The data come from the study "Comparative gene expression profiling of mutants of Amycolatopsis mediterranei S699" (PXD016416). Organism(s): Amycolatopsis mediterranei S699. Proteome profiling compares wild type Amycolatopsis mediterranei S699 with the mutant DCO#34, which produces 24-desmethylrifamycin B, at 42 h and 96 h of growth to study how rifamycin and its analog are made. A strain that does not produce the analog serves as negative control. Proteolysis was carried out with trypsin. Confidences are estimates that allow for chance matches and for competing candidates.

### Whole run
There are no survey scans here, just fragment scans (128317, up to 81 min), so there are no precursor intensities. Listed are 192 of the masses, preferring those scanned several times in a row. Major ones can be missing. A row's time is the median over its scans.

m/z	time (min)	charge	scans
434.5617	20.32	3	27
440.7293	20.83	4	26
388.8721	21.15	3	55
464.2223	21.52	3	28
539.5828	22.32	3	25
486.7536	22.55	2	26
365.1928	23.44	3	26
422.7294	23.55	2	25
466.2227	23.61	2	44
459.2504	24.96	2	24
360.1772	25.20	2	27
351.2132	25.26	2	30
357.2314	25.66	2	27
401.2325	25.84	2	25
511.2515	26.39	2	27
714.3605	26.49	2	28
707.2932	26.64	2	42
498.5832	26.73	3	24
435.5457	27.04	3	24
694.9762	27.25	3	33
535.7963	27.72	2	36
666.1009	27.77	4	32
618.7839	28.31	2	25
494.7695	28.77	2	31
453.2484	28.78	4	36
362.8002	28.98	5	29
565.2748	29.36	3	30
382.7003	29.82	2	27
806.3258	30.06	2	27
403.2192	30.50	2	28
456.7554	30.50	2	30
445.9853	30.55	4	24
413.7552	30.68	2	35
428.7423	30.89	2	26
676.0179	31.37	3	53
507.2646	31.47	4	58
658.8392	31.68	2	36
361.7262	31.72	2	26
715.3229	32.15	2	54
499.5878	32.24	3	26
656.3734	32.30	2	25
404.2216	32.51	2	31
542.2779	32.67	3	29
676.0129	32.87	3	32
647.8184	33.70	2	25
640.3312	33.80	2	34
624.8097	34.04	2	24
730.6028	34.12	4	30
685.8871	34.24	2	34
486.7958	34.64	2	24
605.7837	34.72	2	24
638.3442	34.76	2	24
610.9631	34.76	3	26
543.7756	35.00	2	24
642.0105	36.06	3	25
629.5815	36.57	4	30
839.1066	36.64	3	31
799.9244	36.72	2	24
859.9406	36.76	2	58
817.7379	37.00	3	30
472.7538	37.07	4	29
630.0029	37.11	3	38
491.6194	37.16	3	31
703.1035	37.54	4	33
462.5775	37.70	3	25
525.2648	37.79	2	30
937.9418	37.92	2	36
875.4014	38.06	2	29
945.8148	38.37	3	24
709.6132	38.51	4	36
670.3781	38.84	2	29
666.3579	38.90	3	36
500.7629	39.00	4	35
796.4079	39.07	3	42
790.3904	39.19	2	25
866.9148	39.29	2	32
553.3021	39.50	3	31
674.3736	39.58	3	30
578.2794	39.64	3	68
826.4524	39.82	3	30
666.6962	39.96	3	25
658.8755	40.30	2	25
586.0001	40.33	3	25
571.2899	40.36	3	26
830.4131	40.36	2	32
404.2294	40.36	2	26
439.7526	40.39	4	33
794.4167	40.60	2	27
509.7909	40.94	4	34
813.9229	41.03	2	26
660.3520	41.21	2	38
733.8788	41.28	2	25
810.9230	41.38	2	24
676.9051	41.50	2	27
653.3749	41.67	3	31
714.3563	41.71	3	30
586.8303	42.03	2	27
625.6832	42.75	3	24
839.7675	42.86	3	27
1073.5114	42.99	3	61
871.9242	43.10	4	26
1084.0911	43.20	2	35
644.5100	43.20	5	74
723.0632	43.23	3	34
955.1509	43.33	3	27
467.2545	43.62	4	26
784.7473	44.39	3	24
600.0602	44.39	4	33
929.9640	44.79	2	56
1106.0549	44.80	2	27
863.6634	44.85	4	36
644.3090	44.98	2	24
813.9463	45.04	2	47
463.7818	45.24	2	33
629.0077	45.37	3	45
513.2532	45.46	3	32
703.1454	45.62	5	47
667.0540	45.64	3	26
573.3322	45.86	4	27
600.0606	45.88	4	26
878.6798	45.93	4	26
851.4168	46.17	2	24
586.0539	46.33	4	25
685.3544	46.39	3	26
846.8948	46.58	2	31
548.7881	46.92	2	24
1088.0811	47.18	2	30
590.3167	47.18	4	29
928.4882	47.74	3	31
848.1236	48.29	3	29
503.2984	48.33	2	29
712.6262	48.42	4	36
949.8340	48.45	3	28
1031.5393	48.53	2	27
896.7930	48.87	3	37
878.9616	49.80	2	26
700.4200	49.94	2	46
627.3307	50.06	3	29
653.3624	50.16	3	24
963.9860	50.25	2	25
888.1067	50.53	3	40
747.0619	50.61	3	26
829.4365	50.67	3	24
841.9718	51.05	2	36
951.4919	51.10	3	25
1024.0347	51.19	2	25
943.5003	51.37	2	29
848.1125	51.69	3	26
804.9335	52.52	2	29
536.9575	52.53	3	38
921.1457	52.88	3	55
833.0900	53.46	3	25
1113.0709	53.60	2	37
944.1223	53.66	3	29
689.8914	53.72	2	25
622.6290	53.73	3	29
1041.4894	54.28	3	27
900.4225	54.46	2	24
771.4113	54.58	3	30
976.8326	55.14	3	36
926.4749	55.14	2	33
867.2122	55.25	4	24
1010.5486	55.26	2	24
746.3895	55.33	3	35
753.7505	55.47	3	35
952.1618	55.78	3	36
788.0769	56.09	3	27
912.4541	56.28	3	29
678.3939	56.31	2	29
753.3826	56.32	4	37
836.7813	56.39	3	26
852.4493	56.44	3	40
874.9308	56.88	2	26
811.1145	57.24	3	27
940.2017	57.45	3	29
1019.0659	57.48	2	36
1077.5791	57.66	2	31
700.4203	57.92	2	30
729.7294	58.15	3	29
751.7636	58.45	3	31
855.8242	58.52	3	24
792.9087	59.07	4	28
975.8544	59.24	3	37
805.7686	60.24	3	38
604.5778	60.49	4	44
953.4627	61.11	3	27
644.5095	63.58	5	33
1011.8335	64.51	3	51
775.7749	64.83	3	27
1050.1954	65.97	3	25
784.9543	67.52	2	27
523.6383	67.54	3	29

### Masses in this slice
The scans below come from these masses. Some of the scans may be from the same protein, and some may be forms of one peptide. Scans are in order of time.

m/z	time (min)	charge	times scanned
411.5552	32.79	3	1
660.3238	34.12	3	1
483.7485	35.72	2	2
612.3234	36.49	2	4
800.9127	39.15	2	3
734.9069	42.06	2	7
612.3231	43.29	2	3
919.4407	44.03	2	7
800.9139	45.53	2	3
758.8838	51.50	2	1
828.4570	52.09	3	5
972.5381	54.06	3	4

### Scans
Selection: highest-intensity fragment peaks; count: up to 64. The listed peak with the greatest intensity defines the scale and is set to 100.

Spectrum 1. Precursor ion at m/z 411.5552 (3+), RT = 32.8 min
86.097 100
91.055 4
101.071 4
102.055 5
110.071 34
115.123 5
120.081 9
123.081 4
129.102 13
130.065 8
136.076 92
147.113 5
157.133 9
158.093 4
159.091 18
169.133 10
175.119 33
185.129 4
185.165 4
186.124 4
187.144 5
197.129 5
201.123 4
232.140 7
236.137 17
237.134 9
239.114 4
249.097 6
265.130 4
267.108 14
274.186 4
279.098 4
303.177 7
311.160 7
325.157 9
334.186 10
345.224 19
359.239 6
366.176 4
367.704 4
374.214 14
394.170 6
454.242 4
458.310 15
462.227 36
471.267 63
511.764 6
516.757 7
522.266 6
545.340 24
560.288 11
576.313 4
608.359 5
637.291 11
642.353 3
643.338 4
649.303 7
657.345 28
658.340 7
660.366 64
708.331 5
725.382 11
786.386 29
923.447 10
Assignments: 175.119 [y1 +R] | 303.177 [y2 +Q] | 374.214 [y3 +A] | 471.267 [y4 +P] | 236.137 [y4++] | 657.345 [y5 +W] | 786.386 [y6 +E] | 923.447 [y7 +H] | 462.227 [y7++] | 511.764 [y8++ +V] | 560.288 [y9++ +P] | 576.313 [b5] | 158.093 [y1-NH3] | 454.242 [y4-NH3] | 169.133 [int(PV-CO)] | 197.129 [int(PV)] | 237.134 [int(VH)] | 239.114 [int(HE-CO)] | 249.097 [int(HE-H2O)] | 267.108 [int(HE)] | 334.186 [int(PVH)] | 366.176 [int(VHE)] | 86.097 [imm(L/I)] | 101.071 [imm(Q)] | 102.055 [imm(E)] | 110.071 [imm(H)] | 159.091 [imm(W)]
Likeliest peptide: LPVHEWPAQR
Certainty: 99%
From: Patatin-like phospholipase (RAM_01250, A0A9R0U5P3)
Apparently also in the isolation window: YDSILGR, charge 2, m/z 412.22; its peaks: 232.140 [y2] | 279.098 [b2] | 345.224 [y3] | 458.310 [y4] | 545.340 [y5] | 660.366 [y6]

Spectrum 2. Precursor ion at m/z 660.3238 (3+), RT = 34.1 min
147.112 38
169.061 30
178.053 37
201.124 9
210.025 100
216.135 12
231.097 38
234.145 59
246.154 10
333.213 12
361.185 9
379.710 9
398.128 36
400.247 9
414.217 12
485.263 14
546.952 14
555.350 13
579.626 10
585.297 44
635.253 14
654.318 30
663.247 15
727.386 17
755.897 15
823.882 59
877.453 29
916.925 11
Assignments: none
Likeliest peptide: no reliable match

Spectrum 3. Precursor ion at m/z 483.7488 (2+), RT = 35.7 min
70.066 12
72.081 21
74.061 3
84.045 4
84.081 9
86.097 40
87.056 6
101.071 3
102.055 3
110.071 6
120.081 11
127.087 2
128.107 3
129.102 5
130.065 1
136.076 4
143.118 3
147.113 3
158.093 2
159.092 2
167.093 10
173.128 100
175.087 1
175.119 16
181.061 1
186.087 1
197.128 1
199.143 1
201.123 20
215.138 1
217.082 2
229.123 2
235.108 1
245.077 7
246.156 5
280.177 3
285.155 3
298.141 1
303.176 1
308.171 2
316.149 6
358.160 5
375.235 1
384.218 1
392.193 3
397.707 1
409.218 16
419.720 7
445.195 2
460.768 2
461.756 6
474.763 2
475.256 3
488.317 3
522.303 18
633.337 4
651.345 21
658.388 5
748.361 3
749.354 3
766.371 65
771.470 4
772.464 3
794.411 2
Assignments: 175.119 [y1 +R] | 246.156 [y2 +A] | 409.218 [y3 +Y] | 522.303 [y4 +L] | 651.345 [y5 +E] | 766.371 [y6 +D] | 201.123 [b2 +SL] | 316.149 [b3 +D] | 445.195 [b4 +E] | 158.093 [y1-NH3] | 392.193 [y3-NH3] | 633.337 [y5-H2O] | 748.361 [y6-H2O] | 298.141 [b3-H2O] | 173.128 [a2] | 217.082 [int(DE-CO)] | 235.108 [int(YA)] | 245.077 [int(DE)] | 358.160 [int(LDE)] | 84.045 [imm(E-H2O)] | 86.097 [imm(L/I)] | 102.055 [imm(E)] | 136.076 [imm(Y)]
Likeliest peptide: SLDELYAR
Certainty: 99%
From: Patatin-like phospholipase (RAM_01250, A0A9R0U5P3)

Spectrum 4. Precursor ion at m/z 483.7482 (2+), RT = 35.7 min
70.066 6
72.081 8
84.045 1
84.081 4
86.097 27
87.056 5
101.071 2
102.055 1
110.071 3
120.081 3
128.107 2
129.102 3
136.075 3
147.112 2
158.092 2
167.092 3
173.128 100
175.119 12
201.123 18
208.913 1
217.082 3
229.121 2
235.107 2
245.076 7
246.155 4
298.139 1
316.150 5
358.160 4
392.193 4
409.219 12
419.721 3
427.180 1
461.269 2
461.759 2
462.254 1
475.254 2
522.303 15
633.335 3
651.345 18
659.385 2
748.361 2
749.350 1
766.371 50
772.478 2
The same precursor as scan 3 and at about the same time. The peaks in common include that scan's b2, b3, y1, y2, y3, y4, y5 and y6.
Assignments: 175.119 [y1 +R] | 246.155 [y2 +A] | 409.219 [y3 +Y] | 522.303 [y4 +L] | 651.345 [y5 +E] | 766.371 [y6 +D] | 201.123 [b2 +SL] | 316.150 [b3 +D] | 158.092 [y1-NH3] | 392.193 [y3-NH3] | 633.335 [y5-H2O] | 748.361 [y6-H2O] | 749.350 [y6-NH3] | 298.139 [b3-H2O] | 427.180 [b4-H2O] | 173.128 [a2] | 217.082 [int(DE-CO)] | 235.107 [int(YA)] | 245.076 [int(DE)] | 358.160 [int(LDE)] | 84.045 [imm(E-H2O)] | 86.097 [imm(L/I)] | 102.055 [imm(E)] | 136.075 [imm(Y)]
Likeliest peptide: SLDELYAR
Certainty: 99%
From: Patatin-like phospholipase (RAM_01250, A0A9R0U5P3)

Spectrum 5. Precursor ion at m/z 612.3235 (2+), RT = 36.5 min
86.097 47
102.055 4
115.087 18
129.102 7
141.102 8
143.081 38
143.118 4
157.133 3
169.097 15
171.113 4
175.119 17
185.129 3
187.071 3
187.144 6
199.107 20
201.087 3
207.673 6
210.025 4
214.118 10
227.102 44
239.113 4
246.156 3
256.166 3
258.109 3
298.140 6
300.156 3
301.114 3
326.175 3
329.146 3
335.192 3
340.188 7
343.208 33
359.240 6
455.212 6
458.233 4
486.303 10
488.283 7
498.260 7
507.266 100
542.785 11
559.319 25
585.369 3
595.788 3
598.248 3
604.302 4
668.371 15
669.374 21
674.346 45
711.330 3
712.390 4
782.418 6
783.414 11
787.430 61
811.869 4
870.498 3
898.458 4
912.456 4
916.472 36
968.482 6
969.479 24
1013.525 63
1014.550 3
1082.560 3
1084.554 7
Assignments: 175.119 [y1 +R] | 246.156 [y2 +A] | 343.208 [y3 +P] | 458.233 [y4 +D] | 668.371 [y6 +PL] | 782.418 [y7 +N] | 968.482 [y9 +GE] | 143.081 [b2 +AA] | 256.166 [b3 +I] | 326.175 [y6-NH3++] | 115.087 [a2] | 300.156 [int(IGE)] | 301.114 [int(GEN)] | 86.097 [imm(L/I)] | 102.055 [imm(E)]
Likeliest peptide: AAIGENPLDPAR
Certainty: 99%
From: Patatin-like phospholipase (RAM_01250, A0A9R0U5P3)

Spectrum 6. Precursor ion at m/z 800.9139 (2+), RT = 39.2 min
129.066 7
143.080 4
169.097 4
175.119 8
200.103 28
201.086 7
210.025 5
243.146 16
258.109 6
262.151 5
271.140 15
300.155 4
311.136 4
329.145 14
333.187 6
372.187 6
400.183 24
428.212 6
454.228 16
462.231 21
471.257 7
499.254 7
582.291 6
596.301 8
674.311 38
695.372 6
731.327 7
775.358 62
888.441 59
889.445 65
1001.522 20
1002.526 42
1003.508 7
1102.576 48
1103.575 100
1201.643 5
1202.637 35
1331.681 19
Assignments: 175.119 [y1 +R] | 262.151 [y2 +S] | 333.187 [y3 +A] | 462.231 [y4 +E] | 674.311 [y6 +PD] | 775.358 [y7 +T] | 888.441 [y8 +I] | 1001.522 [y9 +L] | 1102.576 [y10 +T] | 1201.643 [y11 +V] | 143.080 [b2 +AA] | 200.103 [b3 +G] | 271.140 [b4 +A] | 400.183 [b5 +E] | 499.254 [b6 +V] | 582.291 [b7-H2O] | 695.372 [b8-H2O] | 243.146 [a4] | 372.187 [a5] | 471.257 [a6] | 129.066 [int(AG)] | 201.086 [int(AE)] | 258.109 [int(GAE)] | 300.155 [int(AEV)] | 329.145 [int(AGAE)] | 889.445 [y8 M+1]
Likeliest peptide: AAGAEVTLITPDEASR
Certainty: 99%
From: Patatin-like phospholipase (RAM_01250, A0A9R0U5P3)

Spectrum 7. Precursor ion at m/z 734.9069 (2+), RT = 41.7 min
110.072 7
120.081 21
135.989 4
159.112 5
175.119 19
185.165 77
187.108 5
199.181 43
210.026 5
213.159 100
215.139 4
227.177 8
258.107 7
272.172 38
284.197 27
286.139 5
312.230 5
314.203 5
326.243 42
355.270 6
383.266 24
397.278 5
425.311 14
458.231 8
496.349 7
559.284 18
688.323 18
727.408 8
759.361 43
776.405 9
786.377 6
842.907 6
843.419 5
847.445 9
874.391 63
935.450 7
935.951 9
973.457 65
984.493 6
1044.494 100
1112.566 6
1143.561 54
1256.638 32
Assignments: 175.119 [y1 +R] | 272.172 [y2 +P] | 458.231 [y4 +GE] | 559.284 [y5 +T] | 688.323 [y6 +E] | 759.361 [y7 +A] | 874.391 [y8 +D] | 973.457 [y9 +V] | 1044.494 [y10 +A] | 1143.561 [y11 +V] | 1256.638 [y12 +I] | 213.159 [b2 +LV] | 326.243 [b3 +I] | 425.311 [b4 +V] | 496.349 [b5 +A] | 185.165 [a2] | 284.197 [int(IVA)] | 286.139 [int(AVD)] | 312.230 [int(VIV)] | 383.266 [int(VIVA)]
Likeliest peptide: LVIVAVDAETGEPR
Certainty: 99%
From: Patatin-like phospholipase (RAM_01250, A0A9R0U5P3)

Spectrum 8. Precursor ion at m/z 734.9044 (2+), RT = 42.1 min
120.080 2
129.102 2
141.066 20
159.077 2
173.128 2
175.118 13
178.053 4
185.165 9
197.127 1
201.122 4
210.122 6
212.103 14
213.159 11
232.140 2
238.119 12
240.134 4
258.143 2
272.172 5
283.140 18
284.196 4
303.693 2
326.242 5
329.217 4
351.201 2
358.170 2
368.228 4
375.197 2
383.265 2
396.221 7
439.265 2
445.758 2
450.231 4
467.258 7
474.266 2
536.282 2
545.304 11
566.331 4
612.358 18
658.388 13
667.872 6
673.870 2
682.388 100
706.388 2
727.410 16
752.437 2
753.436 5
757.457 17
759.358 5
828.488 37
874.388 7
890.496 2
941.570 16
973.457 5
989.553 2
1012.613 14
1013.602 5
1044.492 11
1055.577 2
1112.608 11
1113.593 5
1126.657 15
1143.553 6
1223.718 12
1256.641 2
The same precursor as scan 7 and at about the same time. The peaks in common include scan 7's y1, y2, y7, y8, y9, y10, y11 and y12.
Assignments: 175.118 [y1 +R] | 272.172 [y2 +P] | 759.358 [y7] | 874.388 [y8 +D] | 973.457 [y9 +V] | 1044.492 [y10 +A] | 1143.553 [y11 +V] | 1256.641 [y12 +I] | 213.159 [b2 +LV] | 326.242 [b3 +I] | 185.165 [a2]
Likeliest peptide: LVIVAVDAETGEPR
Certainty: 90%
From: Patatin-like phospholipase (RAM_01250, A0A9R0U5P3)

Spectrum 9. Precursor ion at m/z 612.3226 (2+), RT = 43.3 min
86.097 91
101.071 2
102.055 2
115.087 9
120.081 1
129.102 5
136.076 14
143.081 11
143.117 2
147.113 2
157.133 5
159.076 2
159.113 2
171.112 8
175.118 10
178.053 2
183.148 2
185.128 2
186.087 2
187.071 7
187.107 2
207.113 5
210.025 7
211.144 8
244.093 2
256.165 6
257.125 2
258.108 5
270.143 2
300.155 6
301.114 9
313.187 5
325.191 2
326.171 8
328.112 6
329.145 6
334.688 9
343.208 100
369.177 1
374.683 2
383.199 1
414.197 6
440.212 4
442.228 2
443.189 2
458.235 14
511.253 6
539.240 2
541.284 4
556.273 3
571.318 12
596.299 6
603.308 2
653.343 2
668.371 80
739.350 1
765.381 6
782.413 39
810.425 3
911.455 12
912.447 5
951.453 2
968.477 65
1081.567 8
The same precursor as scan 5, but 7 min later. Recurring here: scan 5's b2, b3, y1, y3, y4, y6, y7 and y9.
Assignments: 175.118 [y1 +R] | 343.208 [y3 +PA] | 458.235 [y4 +D] | 571.318 [y5 +L] | 668.371 [y6 +P] | 334.688 [y6++] | 782.413 [y7 +N] | 911.455 [y8 +E] | 968.477 [y9 +G] | 1081.567 [y10 +I] | 541.284 [y10++] | 143.081 [b2 +AA] | 256.165 [b3 +I] | 313.187 [b4 +G] | 442.228 [b5 +E] | 556.273 [b6 +N] | 765.381 [y7-NH3] | 383.199 [y7-NH3++] | 951.453 [y9-NH3] | 539.240 [b6-NH3] | 115.087 [a2] | 143.117 [int(IG-CO)] | 157.133 [int(AI-CO)] | 159.076 [int(GE-CO)] | 171.112 [int(IG)] | 183.148 [int(PL-CO)] | 185.128 [int(AI)] | 187.071 [int(GE)] | 211.144 [int(PL)] | 244.093 [int(EN)] | 300.155 [int(IGE)] | 301.114 [int(GEN)] | 326.171 [int(PLD)] | 414.197 [int(IGEN)] | 440.212 [int(NPLD)] | 86.097 [imm(L/I)] | 102.055 [imm(E)]
Likeliest peptide: AAIGENPLDPAR
Certainty: 99%
From: Patatin-like phospholipase (RAM_01250, A0A9R0U5P3)

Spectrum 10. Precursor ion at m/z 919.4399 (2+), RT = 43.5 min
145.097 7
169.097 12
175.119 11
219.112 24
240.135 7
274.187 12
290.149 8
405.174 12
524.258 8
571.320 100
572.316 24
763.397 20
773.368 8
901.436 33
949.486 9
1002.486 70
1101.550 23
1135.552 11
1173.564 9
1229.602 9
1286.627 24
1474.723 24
Assignments: 175.119 [y1 +R] | 274.187 [y2 +V] | 571.320 [y5 +PAE] | 773.368 [y7 +SD] | 901.436 [y9 +GA] | 1002.486 [y10 +T] | 1101.550 [y11 +V] | 1229.602 [y13 +GA] | 1286.627 [y14 +G] | 219.112 [b2 +FA] | 290.149 [b3 +A] | 405.174 [b4 +D] | 169.097 [int(PA)]
Likeliest peptide: FAADFGGAVTGASDPAEVR
Certainty: 99%
From: Patatin-like phospholipase (RAM_01250, A0A9R0U5P3)

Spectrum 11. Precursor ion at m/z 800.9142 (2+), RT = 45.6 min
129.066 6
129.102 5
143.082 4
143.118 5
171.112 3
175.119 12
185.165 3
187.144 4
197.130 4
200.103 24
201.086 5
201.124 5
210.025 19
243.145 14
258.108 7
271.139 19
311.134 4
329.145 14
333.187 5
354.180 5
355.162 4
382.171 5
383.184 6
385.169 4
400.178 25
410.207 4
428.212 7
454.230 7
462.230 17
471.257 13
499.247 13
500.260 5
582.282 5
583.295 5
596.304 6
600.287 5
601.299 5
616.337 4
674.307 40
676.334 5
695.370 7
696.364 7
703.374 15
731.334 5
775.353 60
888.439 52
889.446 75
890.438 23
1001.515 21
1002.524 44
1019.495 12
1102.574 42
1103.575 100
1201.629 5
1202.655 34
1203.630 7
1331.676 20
Same precursor as scan 6, but 6 min later. Shared peaks include scan 6's y3, y4, y6, y7, y8, y9, y10 and y11.
Assignments: 175.119 [y1 +R] | 333.187 [y3 +AS] | 462.230 [y4 +E] | 674.307 [y6 +PD] | 775.353 [y7 +T] | 888.439 [y8 +I] | 1001.515 [y9 +L] | 1102.574 [y10 +T] | 1201.629 [y11 +V] | 143.082 [b2 +AA] | 200.103 [b3 +G] | 271.139 [b4 +A] | 400.178 [b5 +E] | 499.247 [b6 +V] | 600.287 [b7 +T] | 382.171 [b5-H2O] | 582.282 [b7-H2O] | 695.370 [b8-H2O] | 243.145 [a4] | 471.257 [a6] | 129.066 [int(AG)] | 201.086 [int(AE)] | 201.124 [int(VT)] | 258.108 [int(GAE)] | 329.145 [int(AGAE)]
Likeliest peptide: AAGAEVTLITPDEASR
Certainty: 99%
From: Patatin-like phospholipase (RAM_01250, A0A9R0U5P3)

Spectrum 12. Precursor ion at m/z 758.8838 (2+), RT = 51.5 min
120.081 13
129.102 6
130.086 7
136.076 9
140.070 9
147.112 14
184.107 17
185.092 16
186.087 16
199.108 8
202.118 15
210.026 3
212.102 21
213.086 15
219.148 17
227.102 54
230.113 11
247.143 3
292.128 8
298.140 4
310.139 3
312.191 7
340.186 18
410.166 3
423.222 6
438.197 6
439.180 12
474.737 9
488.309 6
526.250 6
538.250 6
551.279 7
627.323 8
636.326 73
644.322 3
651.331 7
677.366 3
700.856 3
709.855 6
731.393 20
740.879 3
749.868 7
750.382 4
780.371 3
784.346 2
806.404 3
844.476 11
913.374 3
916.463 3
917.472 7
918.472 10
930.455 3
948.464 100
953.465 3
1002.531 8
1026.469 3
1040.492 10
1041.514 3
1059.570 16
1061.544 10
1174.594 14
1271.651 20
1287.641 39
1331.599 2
Assignments: 147.112 [y1 +K] | 423.222 [y3 +FE] | 538.250 [y4 +D] | 651.331 [y5 +I] | 780.371 [y6 +E] | 948.464 [y8 +PA] | 474.737 [y8++] | 1061.544 [y9 +I] | 1287.641 [y11 +PE] | 644.322 [y11++] | 230.113 [b2 +QT] | 129.102 [y1-H2O] | 130.086 [y1-NH3] | 930.455 [y8-H2O] | 212.102 [b2-H2O] | 213.086 [b2-NH3] | 310.139 [b3-NH3] | 438.197 [b4-H2O] | 439.180 [b4-NH3] | 551.279 [b5-H2O] | 202.118 [a2] | 749.868 [parent-H2O++] | 199.108 [int(TP)] | 227.102 [int(PE)] | 298.140 [int(PAE)] | 340.186 [int(PEI)] | 526.250 [int(PAEID)] | 120.081 [imm(F)]
Likeliest peptide: QTPEIPAEIDFEK
Certainty: 99%
From: Patatin-like phospholipase (RAM_01250, A0A9R0U5P3)
Apparently also in the isolation window: VFPDGGTIGADELVK, charge 2, m/z 759.40; its peaks: 247.143 [b2] | 488.309 [y4] | 731.393 [y7] | 844.476 [y8] | 1059.570 [y11] | 1174.594 [y12]

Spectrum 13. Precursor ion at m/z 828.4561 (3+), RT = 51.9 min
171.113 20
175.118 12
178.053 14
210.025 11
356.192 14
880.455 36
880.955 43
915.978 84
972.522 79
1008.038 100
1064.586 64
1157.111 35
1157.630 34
Assignments: 175.118 [y1 +R] | 880.455 [y16++] | 915.978 [y17++ +A] | 972.522 [y18++ +L] | 1008.038 [y19++ +A] | 1064.586 [y20++ +L] | 1157.111 [y22++ +GQ] | 171.113 [b2 +AV] | 356.192 [b4 +GQ] | 880.955 [y16++ M+1]
Likeliest peptide: AVGQLALATETVSEADRIEVIAAR
Certainty: 90%
From: Patatin-like phospholipase (RAM_01250, A0A9R0U5P3)

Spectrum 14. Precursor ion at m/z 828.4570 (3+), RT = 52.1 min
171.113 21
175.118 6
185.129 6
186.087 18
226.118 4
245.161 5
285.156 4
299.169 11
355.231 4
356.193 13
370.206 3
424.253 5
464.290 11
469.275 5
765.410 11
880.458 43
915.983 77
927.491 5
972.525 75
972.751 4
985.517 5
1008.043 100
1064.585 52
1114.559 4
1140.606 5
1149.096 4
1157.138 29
Same precursor as scan 13 and at about the same time. Shared peaks include scan 13's b2, b4, y1, y16++, y17++, y18++, y19++ and y20++.
Assignments: 175.118 [y1 +R] | 464.290 [y8++] | 880.458 [y16++] | 915.983 [y17++ +A] | 972.525 [y18++ +L] | 1008.043 [y19++ +A] | 1064.585 [y20++ +L] | 171.113 [b2 +AV] | 356.193 [b4 +GQ] | 469.275 [b5 +L] | 185.129 [int(LA)] | 186.087 [int(GQ)] | 285.156 [int(VGQ)] | 299.169 [int(GQL)] | 355.231 [int(VIAA)] | 370.206 [int(GQLA)]
Likeliest peptide: AVGQLALATETVSEADRIEVIAAR
Certainty: 90%
From: Patatin-like phospholipase (RAM_01250, A0A9R0U5P3)

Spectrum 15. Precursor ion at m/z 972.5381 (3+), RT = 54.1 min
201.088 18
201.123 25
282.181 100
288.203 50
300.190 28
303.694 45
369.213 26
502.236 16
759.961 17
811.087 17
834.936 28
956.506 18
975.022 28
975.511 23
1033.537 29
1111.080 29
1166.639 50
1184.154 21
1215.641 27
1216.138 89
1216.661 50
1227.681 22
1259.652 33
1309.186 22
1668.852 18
Assignments: 288.203 [y2 +LR] | 956.506 [y8] | 1166.639 [y10 +PL] | 975.022 [y17++] | 1215.641 [y22++] | 201.123 [b2 +VT] | 300.190 [b3 +V] | 282.181 [b3-H2O]
Likeliest peptide: VTVVSPLGVDAPLPM(+15.99)EKPLPEVLDDLR
Certainty: 90%
From: Patatin-like phospholipase (RAM_01250, A0A9R0U5P3)

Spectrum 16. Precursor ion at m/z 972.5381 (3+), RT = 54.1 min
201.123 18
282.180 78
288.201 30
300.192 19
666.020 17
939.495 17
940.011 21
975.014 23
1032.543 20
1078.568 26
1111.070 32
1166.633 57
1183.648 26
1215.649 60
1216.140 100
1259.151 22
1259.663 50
The same precursor as scan 15 and at about the same time. The peaks in common include that scan's b2, b3, y2, y10, y17++ and y22++.
Assignments: 288.201 [y2 +LR] | 1166.633 [y10] | 939.495 [y16++] | 975.014 [y17++ +A] | 1032.543 [y18++ +D] | 1215.649 [y22++] | 1259.151 [y23++ +S] | 201.123 [b2 +VT] | 300.192 [b3 +V] | 1183.648 [y22-CH4SO++] | 282.180 [b3-H2O] | 1216.140 [y22++ M+1] | 1259.663 [y23++ M+1]
Likeliest peptide: VTVVSPLGVDAPLPM(+15.99)EKPLPEVLDDLR
Certainty: 90%
From: Patatin-like phospholipase (RAM_01250, A0A9R0U5P3)

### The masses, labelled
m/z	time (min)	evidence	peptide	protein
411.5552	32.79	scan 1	LPVHEWPAQR	Patatin-like phospholipase (A0A9R0U5P3)
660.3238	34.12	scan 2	unlabelled	-
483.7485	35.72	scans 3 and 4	SLDELYAR	Patatin-like phospholipase (A0A9R0U5P3)
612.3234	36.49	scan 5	AAIGENPLDPAR	Patatin-like phospholipase (A0A9R0U5P3)
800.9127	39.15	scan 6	AAGAEVTLITPDEASR	Patatin-like phospholipase (A0A9R0U5P3)
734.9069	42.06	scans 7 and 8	LVIVAVDAETGEPR	Patatin-like phospholipase (A0A9R0U5P3)
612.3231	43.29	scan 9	AAIGENPLDPAR	Patatin-like phospholipase (A0A9R0U5P3)
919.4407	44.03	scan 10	FAADFGGAVTGASDPAEVR	Patatin-like phospholipase (A0A9R0U5P3)
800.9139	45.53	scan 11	AAGAEVTLITPDEASR	Patatin-like phospholipase (A0A9R0U5P3)
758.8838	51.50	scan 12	QTPEIPAEIDFEK	Patatin-like phospholipase (A0A9R0U5P3)
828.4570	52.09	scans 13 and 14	AVGQLALATETVSEADRIEVIAAR	Patatin-like phospholipase (A0A9R0U5P3)
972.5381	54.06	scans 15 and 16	VTVVSPLGVDAPLPM(+15.99)EKPLPEVLDDLR	Patatin-like phospholipase (A0A9R0U5P3)

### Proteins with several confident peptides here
- Scans 1, 3, 4, 5, 6, 7, 8, 9, 10, 11, 12, 13, 14, 15 and 16: 9 peptides of Patatin-like phospholipase (RAM_01250, A0A9R0U5P3). These scans cover residues 50-57, 64-95, 97-144 and 198-252 of its 272 residues.